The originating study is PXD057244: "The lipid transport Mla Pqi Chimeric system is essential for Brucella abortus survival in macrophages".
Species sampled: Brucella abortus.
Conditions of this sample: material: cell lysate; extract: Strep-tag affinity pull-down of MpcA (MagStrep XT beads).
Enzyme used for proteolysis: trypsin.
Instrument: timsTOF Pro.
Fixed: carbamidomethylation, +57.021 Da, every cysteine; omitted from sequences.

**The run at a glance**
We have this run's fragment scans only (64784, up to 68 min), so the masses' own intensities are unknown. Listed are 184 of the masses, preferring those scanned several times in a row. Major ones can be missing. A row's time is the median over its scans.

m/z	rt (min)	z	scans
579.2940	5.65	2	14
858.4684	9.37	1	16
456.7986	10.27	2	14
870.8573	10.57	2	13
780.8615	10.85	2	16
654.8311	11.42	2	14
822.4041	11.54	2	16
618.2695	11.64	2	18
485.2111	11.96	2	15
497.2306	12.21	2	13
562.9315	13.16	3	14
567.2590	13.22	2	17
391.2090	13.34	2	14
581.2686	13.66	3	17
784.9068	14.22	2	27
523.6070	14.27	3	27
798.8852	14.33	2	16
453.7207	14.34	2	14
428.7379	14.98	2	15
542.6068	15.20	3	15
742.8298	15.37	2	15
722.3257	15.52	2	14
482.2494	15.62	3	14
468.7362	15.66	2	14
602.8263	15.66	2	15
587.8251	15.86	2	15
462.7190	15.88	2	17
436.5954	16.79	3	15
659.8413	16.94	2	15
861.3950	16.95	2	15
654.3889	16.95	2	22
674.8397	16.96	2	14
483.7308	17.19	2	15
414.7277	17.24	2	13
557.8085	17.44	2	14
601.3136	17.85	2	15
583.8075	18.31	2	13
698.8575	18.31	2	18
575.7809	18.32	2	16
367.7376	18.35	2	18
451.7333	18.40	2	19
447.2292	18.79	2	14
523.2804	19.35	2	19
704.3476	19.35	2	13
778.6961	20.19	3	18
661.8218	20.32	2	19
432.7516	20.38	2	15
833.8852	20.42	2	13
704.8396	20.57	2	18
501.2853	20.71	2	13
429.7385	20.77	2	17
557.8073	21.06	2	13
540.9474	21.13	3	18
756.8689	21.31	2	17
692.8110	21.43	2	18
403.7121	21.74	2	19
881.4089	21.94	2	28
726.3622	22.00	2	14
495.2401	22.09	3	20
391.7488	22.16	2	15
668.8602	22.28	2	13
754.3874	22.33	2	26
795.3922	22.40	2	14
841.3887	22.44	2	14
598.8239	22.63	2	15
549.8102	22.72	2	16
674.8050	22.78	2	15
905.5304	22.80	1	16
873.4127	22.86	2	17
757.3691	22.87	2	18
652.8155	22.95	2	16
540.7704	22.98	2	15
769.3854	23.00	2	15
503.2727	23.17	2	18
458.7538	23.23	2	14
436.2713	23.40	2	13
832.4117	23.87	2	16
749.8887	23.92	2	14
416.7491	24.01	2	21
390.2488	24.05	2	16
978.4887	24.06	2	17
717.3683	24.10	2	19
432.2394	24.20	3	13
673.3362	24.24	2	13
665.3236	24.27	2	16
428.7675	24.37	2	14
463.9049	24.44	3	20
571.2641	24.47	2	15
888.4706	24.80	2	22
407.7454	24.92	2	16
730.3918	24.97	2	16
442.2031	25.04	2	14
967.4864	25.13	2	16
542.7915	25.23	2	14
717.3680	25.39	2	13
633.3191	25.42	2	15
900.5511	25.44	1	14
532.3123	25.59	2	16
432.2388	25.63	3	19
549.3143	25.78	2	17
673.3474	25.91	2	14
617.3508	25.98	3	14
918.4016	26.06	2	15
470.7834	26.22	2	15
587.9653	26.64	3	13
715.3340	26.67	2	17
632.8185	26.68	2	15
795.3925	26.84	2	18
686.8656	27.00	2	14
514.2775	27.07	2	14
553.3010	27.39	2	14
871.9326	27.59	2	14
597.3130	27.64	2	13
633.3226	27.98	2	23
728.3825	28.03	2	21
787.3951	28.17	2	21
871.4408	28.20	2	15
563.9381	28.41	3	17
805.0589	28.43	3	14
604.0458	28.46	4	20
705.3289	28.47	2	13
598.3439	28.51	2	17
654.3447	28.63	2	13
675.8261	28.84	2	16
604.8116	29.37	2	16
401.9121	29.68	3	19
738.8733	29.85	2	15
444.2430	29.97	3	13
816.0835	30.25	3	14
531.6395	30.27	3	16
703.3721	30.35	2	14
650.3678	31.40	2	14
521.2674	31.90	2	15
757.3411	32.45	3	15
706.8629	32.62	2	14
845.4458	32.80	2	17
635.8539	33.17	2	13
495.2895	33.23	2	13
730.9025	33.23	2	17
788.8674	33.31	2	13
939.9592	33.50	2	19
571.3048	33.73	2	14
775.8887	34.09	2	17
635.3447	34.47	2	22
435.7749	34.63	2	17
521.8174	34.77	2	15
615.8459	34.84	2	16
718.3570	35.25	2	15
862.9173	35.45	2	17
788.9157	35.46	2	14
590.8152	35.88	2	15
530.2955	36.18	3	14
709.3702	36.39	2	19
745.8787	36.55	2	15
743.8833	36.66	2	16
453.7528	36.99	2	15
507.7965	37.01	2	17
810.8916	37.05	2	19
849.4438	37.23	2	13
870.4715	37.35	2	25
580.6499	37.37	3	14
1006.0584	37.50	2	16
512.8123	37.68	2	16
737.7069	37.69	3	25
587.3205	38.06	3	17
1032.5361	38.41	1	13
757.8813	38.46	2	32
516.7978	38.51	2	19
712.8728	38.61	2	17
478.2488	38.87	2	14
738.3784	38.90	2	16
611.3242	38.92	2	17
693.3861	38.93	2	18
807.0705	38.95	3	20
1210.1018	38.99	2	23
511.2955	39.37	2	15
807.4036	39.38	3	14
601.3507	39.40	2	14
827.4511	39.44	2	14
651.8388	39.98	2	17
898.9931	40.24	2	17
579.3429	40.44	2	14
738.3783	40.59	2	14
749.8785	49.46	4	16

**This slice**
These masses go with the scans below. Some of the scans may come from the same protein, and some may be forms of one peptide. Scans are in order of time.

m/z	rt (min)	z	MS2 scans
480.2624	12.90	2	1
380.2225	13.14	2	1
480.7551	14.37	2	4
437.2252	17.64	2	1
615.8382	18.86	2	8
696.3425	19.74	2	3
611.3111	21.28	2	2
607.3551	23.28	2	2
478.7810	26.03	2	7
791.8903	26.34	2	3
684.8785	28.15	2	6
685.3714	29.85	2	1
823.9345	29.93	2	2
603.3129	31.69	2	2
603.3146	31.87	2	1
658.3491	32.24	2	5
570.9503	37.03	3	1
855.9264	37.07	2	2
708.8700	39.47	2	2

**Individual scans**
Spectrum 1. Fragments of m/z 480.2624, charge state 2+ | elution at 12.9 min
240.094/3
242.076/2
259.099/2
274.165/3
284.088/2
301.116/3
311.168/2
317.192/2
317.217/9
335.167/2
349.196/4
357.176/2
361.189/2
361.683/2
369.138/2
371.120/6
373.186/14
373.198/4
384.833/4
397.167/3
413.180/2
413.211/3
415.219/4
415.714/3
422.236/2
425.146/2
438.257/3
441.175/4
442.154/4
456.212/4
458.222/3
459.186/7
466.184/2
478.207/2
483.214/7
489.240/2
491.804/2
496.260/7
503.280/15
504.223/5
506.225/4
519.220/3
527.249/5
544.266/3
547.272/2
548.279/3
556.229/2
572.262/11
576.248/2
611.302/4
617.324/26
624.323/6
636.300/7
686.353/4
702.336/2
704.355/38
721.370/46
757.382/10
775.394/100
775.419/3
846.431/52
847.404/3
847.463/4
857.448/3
Leading candidate: LAASNGELGK
Estimated confidence: 99%
Next best: none found
From: Kinesin (BruAb1_1029, Q57DA5)
Fragment assignments:
internal NGE	301.116
y3	317.217
internal GELG	357.176
y5	503.280
y6	617.324
y7-H2O	686.353
y7	704.355
y8-H2O	757.382
y8	775.394
y9	846.431

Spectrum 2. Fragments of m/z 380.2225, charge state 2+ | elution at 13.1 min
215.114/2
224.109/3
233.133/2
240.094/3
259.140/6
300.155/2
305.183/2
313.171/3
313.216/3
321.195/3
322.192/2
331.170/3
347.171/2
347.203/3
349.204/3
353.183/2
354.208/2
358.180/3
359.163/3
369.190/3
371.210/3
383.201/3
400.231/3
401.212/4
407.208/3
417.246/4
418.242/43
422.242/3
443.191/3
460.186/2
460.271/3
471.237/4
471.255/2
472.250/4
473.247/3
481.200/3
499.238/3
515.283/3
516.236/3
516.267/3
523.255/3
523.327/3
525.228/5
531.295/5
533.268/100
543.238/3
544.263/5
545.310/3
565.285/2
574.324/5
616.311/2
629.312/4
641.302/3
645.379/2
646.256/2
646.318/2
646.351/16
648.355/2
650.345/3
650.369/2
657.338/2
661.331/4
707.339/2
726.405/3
Leading candidate: LIDAATR
Estimated confidence: 98%
Next best: none found
From: Kinesin (BruAb1_1029, Q57DA5)
Fragment assignments:
y2-NH3	259.140
internal IDA	300.155
y3	347.203
p-H2O++	371.210
y4-H2O	400.231
y4-NH3	401.212
y4	418.242
y5-NH3	516.236
y5	533.268
y6	646.351

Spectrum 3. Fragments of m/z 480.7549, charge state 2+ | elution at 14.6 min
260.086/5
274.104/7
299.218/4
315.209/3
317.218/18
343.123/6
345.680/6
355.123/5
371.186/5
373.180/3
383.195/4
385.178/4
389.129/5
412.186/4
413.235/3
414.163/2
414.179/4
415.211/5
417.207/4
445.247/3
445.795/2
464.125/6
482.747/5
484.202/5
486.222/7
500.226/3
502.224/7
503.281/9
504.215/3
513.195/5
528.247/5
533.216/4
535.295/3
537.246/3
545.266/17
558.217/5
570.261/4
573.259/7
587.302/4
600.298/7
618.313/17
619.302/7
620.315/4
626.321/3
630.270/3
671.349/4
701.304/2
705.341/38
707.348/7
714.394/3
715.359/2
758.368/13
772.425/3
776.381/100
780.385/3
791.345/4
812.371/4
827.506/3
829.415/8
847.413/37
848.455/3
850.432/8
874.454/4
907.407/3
Relative to scan 1, the neutral mass is about 0.99 Da heavier. Recurring here: that scan's y3 and y5. Moved by the same mass: that scan's y6 to 618.313, y7 to 705.341, y8 to 776.381, y9 to 847.413.
Leading candidate: LAASN[Deamidated]GELGK
Estimated confidence: 99%
Next best: none found
From: Kinesin (BruAb1_1029, Q57DA5)
Fragment assignments:
internal SN[Deamidated]G	260.086
internal ASN[Deamidated]	274.104
y3	317.218
internal SN[Deamidated]GE	389.129
y9-H2O++	415.211
y5	503.281
y6-H2O	600.298
y6	618.313
y7	705.341
y8-H2O	758.368
y8	776.381
y9-H2O	829.415
y9	847.413

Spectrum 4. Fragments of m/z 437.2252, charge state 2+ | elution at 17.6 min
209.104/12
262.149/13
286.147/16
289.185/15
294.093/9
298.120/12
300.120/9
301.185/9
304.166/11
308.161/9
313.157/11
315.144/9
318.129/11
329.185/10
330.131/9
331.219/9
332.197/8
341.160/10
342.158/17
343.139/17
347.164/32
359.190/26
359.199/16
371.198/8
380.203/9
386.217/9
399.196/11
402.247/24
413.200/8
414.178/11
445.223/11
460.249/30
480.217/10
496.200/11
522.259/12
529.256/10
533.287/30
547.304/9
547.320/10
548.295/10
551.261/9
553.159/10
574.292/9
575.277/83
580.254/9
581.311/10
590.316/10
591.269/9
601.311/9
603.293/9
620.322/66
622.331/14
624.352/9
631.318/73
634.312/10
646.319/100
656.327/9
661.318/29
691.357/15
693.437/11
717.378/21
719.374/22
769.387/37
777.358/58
Leading candidate: NLADIDGR
Estimated confidence: 99%
Next best: none found
From: Kinesin (BruAb1_1029, Q57DA5)
Fragment assignments:
y6-NH3++	315.144
y3	347.164
y7-H2O++	371.198
y7++	380.203
y4	460.249
y5	575.277
y6	646.319

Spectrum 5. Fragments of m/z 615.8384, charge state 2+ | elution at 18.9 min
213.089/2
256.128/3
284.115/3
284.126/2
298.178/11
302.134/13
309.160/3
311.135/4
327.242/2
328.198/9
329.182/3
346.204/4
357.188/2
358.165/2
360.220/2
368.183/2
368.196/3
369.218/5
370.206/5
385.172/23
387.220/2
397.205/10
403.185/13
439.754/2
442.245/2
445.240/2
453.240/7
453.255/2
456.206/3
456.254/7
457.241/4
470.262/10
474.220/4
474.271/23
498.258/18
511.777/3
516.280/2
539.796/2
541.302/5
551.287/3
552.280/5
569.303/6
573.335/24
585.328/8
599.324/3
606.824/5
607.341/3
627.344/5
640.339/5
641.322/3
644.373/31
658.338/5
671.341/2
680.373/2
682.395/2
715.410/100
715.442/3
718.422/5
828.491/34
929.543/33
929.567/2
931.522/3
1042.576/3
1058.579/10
Leading candidate: TAETIAAVQQAK
Estimated confidence: 99%
Next best: none found
From: Kinesin (BruAb1_1029, Q57DA5)
Fragment assignments:
b3-H2O	284.126
b3	302.134
y3-H2O	328.198
y3-NH3	329.182
y3	346.204
internal AAVQ	370.206
b4-H2O	385.172
b4	403.185
y4-H2O	456.254
y4-NH3	457.241
y4	474.271
b5-H2O	498.258
b6-H2O	569.303
y5	573.335
p-H2O++	606.824
y6-NH3	627.344
b7-H2O	640.339
y6	644.373
b7	658.338
y7	715.410
y8	828.491
y9	929.543
y10	1058.579

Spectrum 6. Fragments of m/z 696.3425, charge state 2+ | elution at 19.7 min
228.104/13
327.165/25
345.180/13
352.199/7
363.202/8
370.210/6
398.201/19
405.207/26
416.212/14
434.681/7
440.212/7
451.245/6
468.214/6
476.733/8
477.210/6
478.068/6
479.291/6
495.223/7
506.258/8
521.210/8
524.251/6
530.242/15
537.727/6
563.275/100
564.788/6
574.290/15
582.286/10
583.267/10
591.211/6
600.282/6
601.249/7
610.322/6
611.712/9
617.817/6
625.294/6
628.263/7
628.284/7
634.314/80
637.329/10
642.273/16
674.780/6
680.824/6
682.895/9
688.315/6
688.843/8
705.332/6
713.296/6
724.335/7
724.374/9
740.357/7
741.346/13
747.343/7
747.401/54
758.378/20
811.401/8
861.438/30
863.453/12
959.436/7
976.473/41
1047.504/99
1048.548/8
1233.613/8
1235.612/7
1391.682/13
Leading candidate: SASVADNLAGTETR
Estimated confidence: 99%
Next best: none found
From: Kinesin (BruAb1_1029, Q57DA5)
Fragment assignments:
b4-H2O	327.165
b4	345.180
b5-H2O	398.201
y3	405.207
b5	416.212
y4	506.258
y10++	524.251
y5	563.275
y11-H2O++	564.788
b7-NH3	628.263
y6	634.314
b8-H2O	740.357
b8-NH3	741.346
y7	747.401
b8	758.378
b9-H2O	811.401
y8	861.438
y9-NH3	959.436
y9	976.473
y10	1047.504
y12	1233.613
p	1391.682

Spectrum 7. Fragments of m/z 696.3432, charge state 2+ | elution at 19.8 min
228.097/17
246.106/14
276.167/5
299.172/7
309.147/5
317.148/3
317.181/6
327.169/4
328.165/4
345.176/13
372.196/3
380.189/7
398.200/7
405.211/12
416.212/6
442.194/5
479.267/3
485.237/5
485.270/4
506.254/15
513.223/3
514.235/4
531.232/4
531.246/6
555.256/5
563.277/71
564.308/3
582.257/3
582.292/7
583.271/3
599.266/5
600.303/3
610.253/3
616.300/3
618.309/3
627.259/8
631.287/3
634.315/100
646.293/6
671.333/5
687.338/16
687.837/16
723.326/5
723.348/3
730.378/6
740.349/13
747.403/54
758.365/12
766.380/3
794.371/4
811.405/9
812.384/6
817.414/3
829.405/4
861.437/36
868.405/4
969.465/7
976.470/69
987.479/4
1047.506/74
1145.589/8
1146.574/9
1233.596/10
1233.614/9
The same precursor as scan 6 and at about the same time. Shared peaks include that scan's y4, y5, y6, y7, y8, y9, y10 and y12.
Leading candidate: SASVADNLAGTETR
Estimated confidence: 99%
Next best: none found
From: Kinesin (BruAb1_1029, Q57DA5)
Fragment assignments:
b3-H2O	228.097
b3	246.106
y2	276.167
internal NLA	299.172
a4	317.181
b4-H2O	327.169
b4	345.176
b5-H2O	398.200
y3	405.211
b5	416.212
y4	506.254
b6-H2O	513.223
b6	531.246
y5	563.277
y6-H2O	616.300
y6	634.315
p-H2O++	687.338
p-NH3++	687.837
y7-NH3	730.378
b8-H2O	740.349
y7	747.403
b8	758.365
b9-H2O	811.405
b9-NH3	812.384
b9	829.405
y8	861.437
b10-H2O	868.405
b11-H2O	969.465
y9	976.470
b11	987.479
y10	1047.506
y11	1146.574
y12	1233.614

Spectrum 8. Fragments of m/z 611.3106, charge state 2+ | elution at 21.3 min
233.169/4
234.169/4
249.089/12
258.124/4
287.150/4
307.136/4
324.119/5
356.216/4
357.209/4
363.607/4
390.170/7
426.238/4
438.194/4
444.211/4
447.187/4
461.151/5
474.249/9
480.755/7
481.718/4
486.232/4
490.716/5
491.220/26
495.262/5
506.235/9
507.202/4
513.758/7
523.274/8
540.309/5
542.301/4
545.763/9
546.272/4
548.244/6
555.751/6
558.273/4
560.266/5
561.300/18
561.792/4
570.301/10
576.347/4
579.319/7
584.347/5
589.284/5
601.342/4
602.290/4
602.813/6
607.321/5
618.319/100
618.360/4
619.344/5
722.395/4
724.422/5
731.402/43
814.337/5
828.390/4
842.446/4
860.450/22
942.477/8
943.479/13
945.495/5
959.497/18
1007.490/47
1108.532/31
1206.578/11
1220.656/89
Leading candidate: ITM[Oxidation]ELGSVEAR
Estimated confidence: 99%
Next best: none found
From: Kinesin (BruAb1_1029, Q57DA5)
Fragment assignments:
internal TM[Oxidation]	249.089
internal M[Oxidation]EL	390.170
b4	491.220
y10-H2O++	545.763
y5	561.300
y6	618.319
y7	731.402
y8-H2O	842.446
y8	860.450
y9	1007.490
y10	1108.532

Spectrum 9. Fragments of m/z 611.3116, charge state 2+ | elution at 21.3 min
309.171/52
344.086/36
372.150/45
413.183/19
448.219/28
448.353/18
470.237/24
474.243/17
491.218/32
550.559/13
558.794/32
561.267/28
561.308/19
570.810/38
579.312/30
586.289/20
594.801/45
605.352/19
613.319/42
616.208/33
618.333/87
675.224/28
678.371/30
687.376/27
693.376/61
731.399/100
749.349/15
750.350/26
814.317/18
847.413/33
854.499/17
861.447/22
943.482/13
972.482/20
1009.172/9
The same precursor as scan 8 and at about the same time. Recurring here: scan 8's b4, y5 and y7.
Leading candidate: ITM[Oxidation]ELGSVEAR
Estimated confidence: 90%
Next best: none found
From: Kinesin (BruAb1_1029, Q57DA5)
Fragment assignments:
b4	491.218
y5	561.308
p-CH4SO++	579.312
b5-H2O	586.289
y7	731.399
b8	847.413
y9-CH4SO	943.482

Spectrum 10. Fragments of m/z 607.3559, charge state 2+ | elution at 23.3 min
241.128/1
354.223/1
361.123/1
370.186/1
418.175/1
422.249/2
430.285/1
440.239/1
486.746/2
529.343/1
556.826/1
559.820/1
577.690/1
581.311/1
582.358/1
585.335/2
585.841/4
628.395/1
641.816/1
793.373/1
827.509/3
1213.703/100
Leading candidate: TRELNAVLAAR
Estimated confidence: 90%
Next best: none found
From: Kinesin (BruAb1_1029, Q57DA5)
Fragment assignments:
b2-NH3	241.128
y4	430.285
y5	529.343
y10++	556.826
y8	827.509
p	1213.703

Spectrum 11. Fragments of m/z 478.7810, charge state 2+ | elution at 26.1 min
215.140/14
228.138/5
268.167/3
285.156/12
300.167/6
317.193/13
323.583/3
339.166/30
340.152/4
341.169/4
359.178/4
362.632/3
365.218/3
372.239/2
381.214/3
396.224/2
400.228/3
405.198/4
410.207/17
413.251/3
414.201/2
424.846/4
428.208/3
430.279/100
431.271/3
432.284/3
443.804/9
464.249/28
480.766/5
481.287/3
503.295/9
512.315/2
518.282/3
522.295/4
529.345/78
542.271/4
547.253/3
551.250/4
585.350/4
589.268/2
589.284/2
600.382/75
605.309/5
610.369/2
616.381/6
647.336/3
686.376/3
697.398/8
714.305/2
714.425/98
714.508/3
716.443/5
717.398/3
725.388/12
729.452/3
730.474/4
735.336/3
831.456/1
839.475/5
Leading candidate: ELNAVLAAR
Estimated confidence: 99%
Next best: none found
From: Kinesin (BruAb1_1029, Q57DA5)
Fragment assignments:
a2	215.140
internal NAV	285.156
y3-NH3	300.167
y3	317.193
b3-H2O	339.166
b3-NH3	340.152
b4-H2O	410.207
y4-NH3	413.251
y4	430.279
y5-NH3	512.315
y5	529.345
y6	600.382
y7-NH3	697.398
y7	714.425

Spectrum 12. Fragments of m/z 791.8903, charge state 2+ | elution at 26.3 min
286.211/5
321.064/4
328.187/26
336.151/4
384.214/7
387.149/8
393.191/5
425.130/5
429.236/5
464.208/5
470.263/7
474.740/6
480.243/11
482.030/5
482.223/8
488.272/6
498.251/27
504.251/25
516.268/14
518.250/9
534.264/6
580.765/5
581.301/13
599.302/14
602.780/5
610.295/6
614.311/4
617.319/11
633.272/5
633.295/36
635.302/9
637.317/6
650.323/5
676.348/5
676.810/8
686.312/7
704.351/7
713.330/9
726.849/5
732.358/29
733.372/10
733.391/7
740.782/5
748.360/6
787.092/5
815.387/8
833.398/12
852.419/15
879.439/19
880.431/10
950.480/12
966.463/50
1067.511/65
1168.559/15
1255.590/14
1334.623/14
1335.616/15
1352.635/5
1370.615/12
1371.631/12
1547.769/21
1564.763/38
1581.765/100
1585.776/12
Leading candidate: LVDSTTSFVENTNR
Estimated confidence: 99%
Next best: none found
From: Kinesin (BruAb1_1029, Q57DA5)
Fragment assignments:
b3	328.187
a5	488.272
b5-H2O	498.251
y4	504.251
b5	516.268
y9++	534.264
b6-H2O	599.302
b6	617.319
y5	633.295
a7	676.348
y12-H2O++	676.810
b7	704.351
y6	732.358
b8-H2O	833.398
y7	879.439
b9	950.480
y8	966.463
y9	1067.511
y10	1168.559
y11	1255.590
y12	1370.615

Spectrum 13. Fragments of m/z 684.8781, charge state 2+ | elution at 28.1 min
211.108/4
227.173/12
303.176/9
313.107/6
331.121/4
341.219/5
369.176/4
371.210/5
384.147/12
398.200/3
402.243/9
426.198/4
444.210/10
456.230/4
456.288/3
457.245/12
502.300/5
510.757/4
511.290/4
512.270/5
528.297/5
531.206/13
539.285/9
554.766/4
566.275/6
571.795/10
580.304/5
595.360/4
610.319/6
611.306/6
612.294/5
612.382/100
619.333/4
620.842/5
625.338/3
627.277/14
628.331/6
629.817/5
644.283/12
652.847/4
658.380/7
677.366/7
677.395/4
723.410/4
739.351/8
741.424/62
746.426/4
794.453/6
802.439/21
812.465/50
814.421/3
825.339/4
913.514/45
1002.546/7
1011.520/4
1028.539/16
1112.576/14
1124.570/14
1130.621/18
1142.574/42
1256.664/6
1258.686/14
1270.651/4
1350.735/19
Leading candidate: ILNDTAEPLVQR
Estimated confidence: 99%
Next best: none found
From: Kinesin (BruAb1_1029, Q57DA5)
Fragment assignments:
b2	227.173
y2	303.176
b3	341.219
y6++	371.210
y3	402.243
internal LNDT	444.210
b5-H2O	539.285
y10++	571.795
y5-NH3	595.360
b6-H2O	610.319
b6-NH3	611.306
y5	612.382
y11-H2O++	619.333
b6	628.331
y6-H2O	723.410
b7-H2O	739.351
y6	741.424
y7-H2O	794.453
y7	812.465
y8	913.514
y9-NH3	1011.520
y9	1028.539
y10-H2O	1124.570
y10	1142.574

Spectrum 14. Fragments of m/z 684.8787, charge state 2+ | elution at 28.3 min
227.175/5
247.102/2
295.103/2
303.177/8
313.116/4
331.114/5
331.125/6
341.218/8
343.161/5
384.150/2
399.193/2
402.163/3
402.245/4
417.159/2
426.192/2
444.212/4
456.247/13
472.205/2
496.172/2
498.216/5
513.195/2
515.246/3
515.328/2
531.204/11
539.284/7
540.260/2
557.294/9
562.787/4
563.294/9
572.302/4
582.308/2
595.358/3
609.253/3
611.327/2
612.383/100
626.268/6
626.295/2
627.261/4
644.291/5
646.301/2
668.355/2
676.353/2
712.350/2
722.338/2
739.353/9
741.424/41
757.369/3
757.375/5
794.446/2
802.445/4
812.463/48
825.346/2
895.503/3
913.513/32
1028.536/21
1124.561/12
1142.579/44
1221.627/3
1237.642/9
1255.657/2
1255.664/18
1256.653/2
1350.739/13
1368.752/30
Same precursor as scan 13 and at about the same time. Recurring here: that scan's y2, y3, y5, y6, y7, y8, y9 and y10.
Leading candidate: ILNDTAEPLVQR
Estimated confidence: 99%
Next best: none found
From: Kinesin (BruAb1_1029, Q57DA5)
Fragment assignments:
b2	227.175
y2	303.177
internal NDT-H2O	313.116
internal NDT	331.125
b3	341.218
internal LND	343.161
internal NDTA	402.163
y3	402.245
internal DTAE	417.159
internal LNDT	444.212
b4	456.247
y4	515.328
b5-H2O	539.284
b5	557.294
y10-H2O++	562.787
y5-NH3	595.358
y5	612.383
y6	741.424
b7	757.375
y7-H2O	794.446
y7	812.463
y8-H2O	895.503
y8	913.513
y9	1028.536
y10-H2O	1124.561
y10	1142.579
y11-H2O	1237.642
y11	1255.664
p	1368.752

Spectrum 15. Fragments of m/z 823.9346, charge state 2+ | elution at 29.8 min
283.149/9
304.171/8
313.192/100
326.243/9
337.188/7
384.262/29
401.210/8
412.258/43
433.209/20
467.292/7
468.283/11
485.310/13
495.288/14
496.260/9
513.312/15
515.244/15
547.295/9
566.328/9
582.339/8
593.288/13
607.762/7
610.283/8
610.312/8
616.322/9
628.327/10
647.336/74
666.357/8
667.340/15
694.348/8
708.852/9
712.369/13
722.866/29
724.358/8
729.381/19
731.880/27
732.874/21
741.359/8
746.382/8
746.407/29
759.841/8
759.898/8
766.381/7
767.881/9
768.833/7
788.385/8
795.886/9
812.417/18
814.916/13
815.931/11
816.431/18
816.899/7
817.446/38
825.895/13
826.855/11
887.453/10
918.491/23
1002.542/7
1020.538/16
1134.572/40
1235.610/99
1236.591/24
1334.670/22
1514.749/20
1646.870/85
Leading candidate: IAQVTDTTAVTLEER
Estimated confidence: 99%
Next best: none found
From: Kinesin (BruAb1_1029, Q57DA5)
Fragment assignments:
b3	313.192
a4	384.262
b4	412.258
y3	433.209
a5	485.310
b5-H2O	495.288
b5	513.312
b6-H2O	610.312
b6	628.327
y5	647.336
y13-H2O++	722.866
b7	729.381
y13++	731.880
y6	746.407
b8-H2O	812.417
p-H2O++	814.916
y7	817.446
y8	918.491
y10	1134.572
y11	1235.610
y12	1334.670
p	1646.870

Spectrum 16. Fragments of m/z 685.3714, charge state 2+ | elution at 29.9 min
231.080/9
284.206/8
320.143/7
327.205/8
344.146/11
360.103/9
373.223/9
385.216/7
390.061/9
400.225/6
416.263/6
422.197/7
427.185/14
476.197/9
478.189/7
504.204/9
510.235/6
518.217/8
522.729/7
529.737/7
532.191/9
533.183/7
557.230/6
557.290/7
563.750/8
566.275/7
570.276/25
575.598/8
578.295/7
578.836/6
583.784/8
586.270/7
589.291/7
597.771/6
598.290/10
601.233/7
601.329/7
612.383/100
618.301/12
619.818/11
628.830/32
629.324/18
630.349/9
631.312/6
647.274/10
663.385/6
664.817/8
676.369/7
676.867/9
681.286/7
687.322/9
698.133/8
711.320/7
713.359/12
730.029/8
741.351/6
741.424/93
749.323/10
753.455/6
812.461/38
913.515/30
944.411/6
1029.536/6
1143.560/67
Relative to scan 14, this peptide measures about 0.99 Da heavier. Shared peaks include that scan's y5, y6, y7 and y8. Shifted by that mass: scan 14's y10 to 1143.560.
Leading candidate: ILN[Deamidated]DTAEPLVQR
Estimated confidence: 95%
Next best: none found
From: Kinesin (BruAb1_1029, Q57DA5)
Fragment assignments:
internal LN[Deamidated]D	344.146
y3-NH3	385.216
y5	612.383
y11-H2O++	619.818
y11++	628.830
b6	629.324
p-H2O++	676.369
p-NH3++	676.867
y6	741.424
y7	812.461
y8	913.515
y10	1143.560

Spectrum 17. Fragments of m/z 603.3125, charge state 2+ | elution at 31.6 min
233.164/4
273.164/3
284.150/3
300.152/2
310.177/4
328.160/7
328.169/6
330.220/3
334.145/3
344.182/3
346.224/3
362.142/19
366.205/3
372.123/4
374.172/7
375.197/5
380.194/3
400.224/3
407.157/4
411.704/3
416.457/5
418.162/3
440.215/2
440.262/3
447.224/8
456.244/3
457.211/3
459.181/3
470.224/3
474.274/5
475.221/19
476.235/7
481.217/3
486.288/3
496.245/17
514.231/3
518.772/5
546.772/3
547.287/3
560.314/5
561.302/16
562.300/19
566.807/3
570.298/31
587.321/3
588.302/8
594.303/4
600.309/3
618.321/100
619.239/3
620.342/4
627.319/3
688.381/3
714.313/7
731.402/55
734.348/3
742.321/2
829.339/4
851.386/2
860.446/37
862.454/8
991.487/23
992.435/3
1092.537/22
Relative to scan 8, the neutral mass is about 16.00 Da lighter. Recurring here: that scan's y5, y6, y7 and y8. Shifted by that mass: that scan's b4 to 475.221, y9 to 991.487, y10 to 1092.537.
Leading candidate: ITMELGSVEAR
Estimated confidence: 99%
Next best: none found
From: Kinesin (BruAb1_1029, Q57DA5)
Fragment assignments:
internal ELG	300.152
b3-H2O	328.169
y7++	366.205
internal MEL	374.172
y3	375.197
a4	447.224
b4-H2O	457.211
y4	474.274
b4	475.221
y9++	496.245
y10++	546.772
a5	560.314
y5	561.302
b5-H2O	570.298
b5	588.302
p-H2O++	594.303
y6-H2O	600.309
y6	618.321
b6-H2O	627.319
y7	731.402
y8	860.446
y9	991.487
y10	1092.537

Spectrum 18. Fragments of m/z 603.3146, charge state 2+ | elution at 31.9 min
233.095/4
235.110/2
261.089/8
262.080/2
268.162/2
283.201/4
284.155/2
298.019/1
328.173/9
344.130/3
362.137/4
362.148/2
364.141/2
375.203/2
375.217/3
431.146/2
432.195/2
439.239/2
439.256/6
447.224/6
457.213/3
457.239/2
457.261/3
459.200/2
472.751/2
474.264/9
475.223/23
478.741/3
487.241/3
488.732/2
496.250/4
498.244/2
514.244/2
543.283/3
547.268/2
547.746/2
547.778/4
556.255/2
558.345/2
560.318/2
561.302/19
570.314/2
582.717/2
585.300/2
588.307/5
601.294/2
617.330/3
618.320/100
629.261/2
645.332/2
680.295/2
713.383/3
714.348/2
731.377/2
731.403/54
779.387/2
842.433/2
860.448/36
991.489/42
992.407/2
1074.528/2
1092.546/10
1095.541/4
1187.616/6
The same precursor as scan 17 and at about the same time. Recurring here: scan 17's y4, y5, y6, y7, y8, y9, y9++ and y10.
Leading candidate: ITMELGSVEAR
Estimated confidence: 99%
Next best: none found
From: Kinesin (BruAb1_1029, Q57DA5)
Fragment assignments:
internal TM	233.095
internal ME	261.089
b3-H2O	328.173
internal TME-H2O	344.130
internal TME	362.137
y3	375.203
b4-H2O	457.213
y4-NH3	457.239
y4	474.264
b4	475.223
y9-H2O++	487.241
y9++	496.250
y5-H2O	543.283
y5	561.302
b5	588.307
y6-NH3	601.294
a6	617.330
y6	618.320
b6	645.332
y7-H2O	713.383
b7-H2O	714.348
y7	731.403
y8-H2O	842.433
y8	860.448
y9	991.489
y10-H2O	1074.528
y10	1092.546

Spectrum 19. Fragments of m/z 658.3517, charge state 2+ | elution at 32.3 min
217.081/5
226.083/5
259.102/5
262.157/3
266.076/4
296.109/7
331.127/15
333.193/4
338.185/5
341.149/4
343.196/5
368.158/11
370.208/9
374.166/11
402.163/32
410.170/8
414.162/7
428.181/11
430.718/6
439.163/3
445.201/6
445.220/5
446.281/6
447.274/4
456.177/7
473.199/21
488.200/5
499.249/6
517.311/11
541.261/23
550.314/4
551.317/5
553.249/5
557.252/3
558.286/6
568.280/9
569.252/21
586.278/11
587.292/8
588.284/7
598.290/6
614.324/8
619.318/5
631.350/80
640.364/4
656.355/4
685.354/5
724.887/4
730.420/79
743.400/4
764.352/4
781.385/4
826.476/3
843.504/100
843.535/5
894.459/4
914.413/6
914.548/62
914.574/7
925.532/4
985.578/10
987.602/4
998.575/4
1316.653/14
Leading candidate: SENAALVNALASR
Estimated confidence: 99%
Next best: none found
From: Kinesin (BruAb1_1029, Q57DA5)
Fragment assignments:
b2	217.081
b3	331.127
y3	333.193
internal ALAS	343.196
internal NAAL	370.208
a4	374.166
b4	402.163
a5	445.201
y4	446.281
b5-NH3	456.177
b5	473.199
y5	517.311
y11++	550.314
a6	558.286
b6-H2O	568.280
b6-NH3	569.252
b6	586.278
y6-NH3	614.324
y6	631.350
b7	685.354
y7	730.420
b8-H2O	781.385
y8-NH3	826.476
y8	843.504
y9	914.548
y10	985.578

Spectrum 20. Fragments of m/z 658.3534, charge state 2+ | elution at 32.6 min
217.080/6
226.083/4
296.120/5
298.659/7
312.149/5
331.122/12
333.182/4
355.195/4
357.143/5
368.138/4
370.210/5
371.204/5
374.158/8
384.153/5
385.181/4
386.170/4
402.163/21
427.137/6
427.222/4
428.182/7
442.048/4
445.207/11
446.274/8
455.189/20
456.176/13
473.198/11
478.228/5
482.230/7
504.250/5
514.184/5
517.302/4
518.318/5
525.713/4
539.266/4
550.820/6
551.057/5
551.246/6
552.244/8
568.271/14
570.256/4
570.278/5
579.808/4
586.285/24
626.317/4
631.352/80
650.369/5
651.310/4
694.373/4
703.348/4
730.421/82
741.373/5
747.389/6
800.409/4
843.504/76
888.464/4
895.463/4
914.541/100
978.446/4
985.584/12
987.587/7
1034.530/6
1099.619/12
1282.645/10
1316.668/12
The same precursor as scan 19 and at about the same time. Recurring here: that scan's b6, y4, y5, y6, y7, y8, y9 and y10.
Leading candidate: SENAALVNALASR
Estimated confidence: 99%
Next best: none found
From: Kinesin (BruAb1_1029, Q57DA5)
Fragment assignments:
b2	217.080
b3	331.122
y3	333.182
internal NAAL	370.210
b4-H2O	384.153
b4	402.163
a5	445.207
y4	446.274
b5-H2O	455.189
b5-NH3	456.176
b5	473.198
y5	517.302
b6-H2O	568.271
b6	586.285
y6	631.352
y7	730.421
y8	843.504
y9	914.541
y10	985.584
y11	1099.619

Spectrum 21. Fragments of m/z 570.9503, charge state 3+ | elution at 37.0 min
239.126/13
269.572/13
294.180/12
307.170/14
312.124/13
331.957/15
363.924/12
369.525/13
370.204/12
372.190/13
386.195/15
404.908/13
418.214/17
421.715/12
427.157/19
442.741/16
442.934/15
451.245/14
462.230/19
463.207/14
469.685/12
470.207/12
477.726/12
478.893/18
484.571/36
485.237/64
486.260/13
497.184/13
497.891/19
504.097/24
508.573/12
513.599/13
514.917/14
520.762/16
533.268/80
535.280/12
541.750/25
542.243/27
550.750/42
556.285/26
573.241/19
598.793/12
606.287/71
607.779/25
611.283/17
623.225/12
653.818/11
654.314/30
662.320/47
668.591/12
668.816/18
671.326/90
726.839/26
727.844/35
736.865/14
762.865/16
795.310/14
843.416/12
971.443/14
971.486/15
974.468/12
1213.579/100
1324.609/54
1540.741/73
Leading candidate: GLAQQLEEATHAATDR
Estimated confidence: 99%
Next best: none found
From: Kinesin (BruAb1_1029, Q57DA5)
Fragment assignments:
b4	370.204
y7++	386.195
y8++	421.715
y4	462.230
y9-NH3++	477.726
y5	533.268
y10-H2O++	541.750
y10-NH3++	542.243
y10++	550.750
y12-H2O++	662.320
y12++	671.326
y13-NH3++	726.839
y9	971.443
y11	1213.579
y12-NH3	1324.609
y14	1540.741

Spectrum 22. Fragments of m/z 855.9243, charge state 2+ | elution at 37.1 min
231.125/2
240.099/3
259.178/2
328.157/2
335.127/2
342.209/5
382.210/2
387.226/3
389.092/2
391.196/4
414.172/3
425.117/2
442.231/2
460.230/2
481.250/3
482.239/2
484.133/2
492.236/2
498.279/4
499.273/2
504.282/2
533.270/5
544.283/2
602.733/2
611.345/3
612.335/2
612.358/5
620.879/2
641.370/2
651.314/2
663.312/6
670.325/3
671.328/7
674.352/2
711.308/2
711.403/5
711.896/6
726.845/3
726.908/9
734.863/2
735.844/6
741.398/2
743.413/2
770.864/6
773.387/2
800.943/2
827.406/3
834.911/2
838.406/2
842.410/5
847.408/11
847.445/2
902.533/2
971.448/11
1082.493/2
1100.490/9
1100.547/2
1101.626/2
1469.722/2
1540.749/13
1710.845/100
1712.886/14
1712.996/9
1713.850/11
The same neutral mass as scan 21, in a different charge state and at about the same time. The peaks in common include scan 21's y5, y9, y12++ and y14.
Leading candidate: GLAQQLEEATHAATDR
Estimated confidence: 99%
Next best: none found
From: Kinesin (BruAb1_1029, Q57DA5)
Fragment assignments:
y3	391.196
y5	533.270
b6	611.345
y6	670.325
y12++	671.328
y13-NH3++	726.845
y14++	770.864
y15++	827.406
y8	842.410
p-NH3++	847.408
y9	971.448
y10-H2O	1082.493
y10	1100.490
y13	1469.722
y14	1540.749
p	1710.845

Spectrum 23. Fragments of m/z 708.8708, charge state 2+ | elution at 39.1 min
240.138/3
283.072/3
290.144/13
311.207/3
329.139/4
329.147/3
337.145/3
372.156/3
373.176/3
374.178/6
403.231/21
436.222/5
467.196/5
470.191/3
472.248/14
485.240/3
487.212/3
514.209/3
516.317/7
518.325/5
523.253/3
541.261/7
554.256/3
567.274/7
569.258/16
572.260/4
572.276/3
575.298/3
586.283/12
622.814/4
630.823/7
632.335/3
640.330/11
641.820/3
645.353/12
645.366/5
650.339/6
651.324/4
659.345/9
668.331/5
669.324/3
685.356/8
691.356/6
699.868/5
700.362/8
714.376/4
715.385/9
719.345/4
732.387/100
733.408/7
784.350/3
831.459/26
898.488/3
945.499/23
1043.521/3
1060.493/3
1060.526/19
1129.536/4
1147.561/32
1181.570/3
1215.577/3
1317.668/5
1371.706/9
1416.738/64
Leading candidate: VGLSDNVSELIDR
Estimated confidence: 99%
Next best: none found
From: Kinesin (BruAb1_1029, Q57DA5)
Fragment assignments:
y2	290.144
internal DNV	329.147
y3	403.231
b5	472.248
y4	516.317
b6-NH3	569.258
b6	586.283
y11++	630.823
y5	645.353
y12-H2O++	650.339
y12++	659.345
b7-NH3	668.331
b7	685.356
p-H2O++	699.868
p-NH3++	700.362
y6-H2O	714.376
y6	732.387
y7	831.459
y8	945.499
y9-NH3	1043.521
y9	1060.526
y10-H2O	1129.536
y10	1147.561
y12	1317.668
p	1416.738

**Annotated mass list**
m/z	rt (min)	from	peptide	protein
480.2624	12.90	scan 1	LAASNGELGK	Kinesin (Q57DA5)
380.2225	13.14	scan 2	LIDAATR	Kinesin (Q57DA5)
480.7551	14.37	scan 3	LAASN[Deamidated]GELGK	Kinesin (Q57DA5)
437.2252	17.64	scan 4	NLADIDGR	Kinesin (Q57DA5)
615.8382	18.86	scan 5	TAETIAAVQQAK	Kinesin (Q57DA5)
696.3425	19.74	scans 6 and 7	SASVADNLAGTETR	Kinesin (Q57DA5)
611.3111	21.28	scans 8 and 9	ITM[Oxidation]ELGSVEAR	Kinesin (Q57DA5)
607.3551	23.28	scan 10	TRELNAVLAAR	Kinesin (Q57DA5)
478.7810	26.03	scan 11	ELNAVLAAR	Kinesin (Q57DA5)
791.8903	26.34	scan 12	LVDSTTSFVENTNR	Kinesin (Q57DA5)
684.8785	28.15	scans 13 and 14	ILNDTAEPLVQR	Kinesin (Q57DA5)
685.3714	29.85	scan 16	ILN[Deamidated]DTAEPLVQR	Kinesin (Q57DA5)
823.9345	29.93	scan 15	IAQVTDTTAVTLEER	Kinesin (Q57DA5)
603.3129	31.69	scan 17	ITMELGSVEAR	Kinesin (Q57DA5)
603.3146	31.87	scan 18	ITMELGSVEAR	Kinesin (Q57DA5)
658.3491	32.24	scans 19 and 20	SENAALVNALASR	Kinesin (Q57DA5)
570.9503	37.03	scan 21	GLAQQLEEATHAATDR	Kinesin (Q57DA5)
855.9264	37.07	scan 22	GLAQQLEEATHAATDR	Kinesin (Q57DA5)
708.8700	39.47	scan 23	VGLSDNVSELIDR	Kinesin (Q57DA5)

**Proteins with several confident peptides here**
- Scans 1, 2, 3, 4, 5, 6, 7, 8, 9, 10, 11, 12, 13, 14, 15, 16, 17, 18, 19, 20, 21, 22 and 23: 14 peptides of Kinesin (BruAb1_1029, Q57DA5). These scans cover residues 967-980, 999-1035, 1042-1053, 1060-1075 and 1078-1154 of its 1553 residues.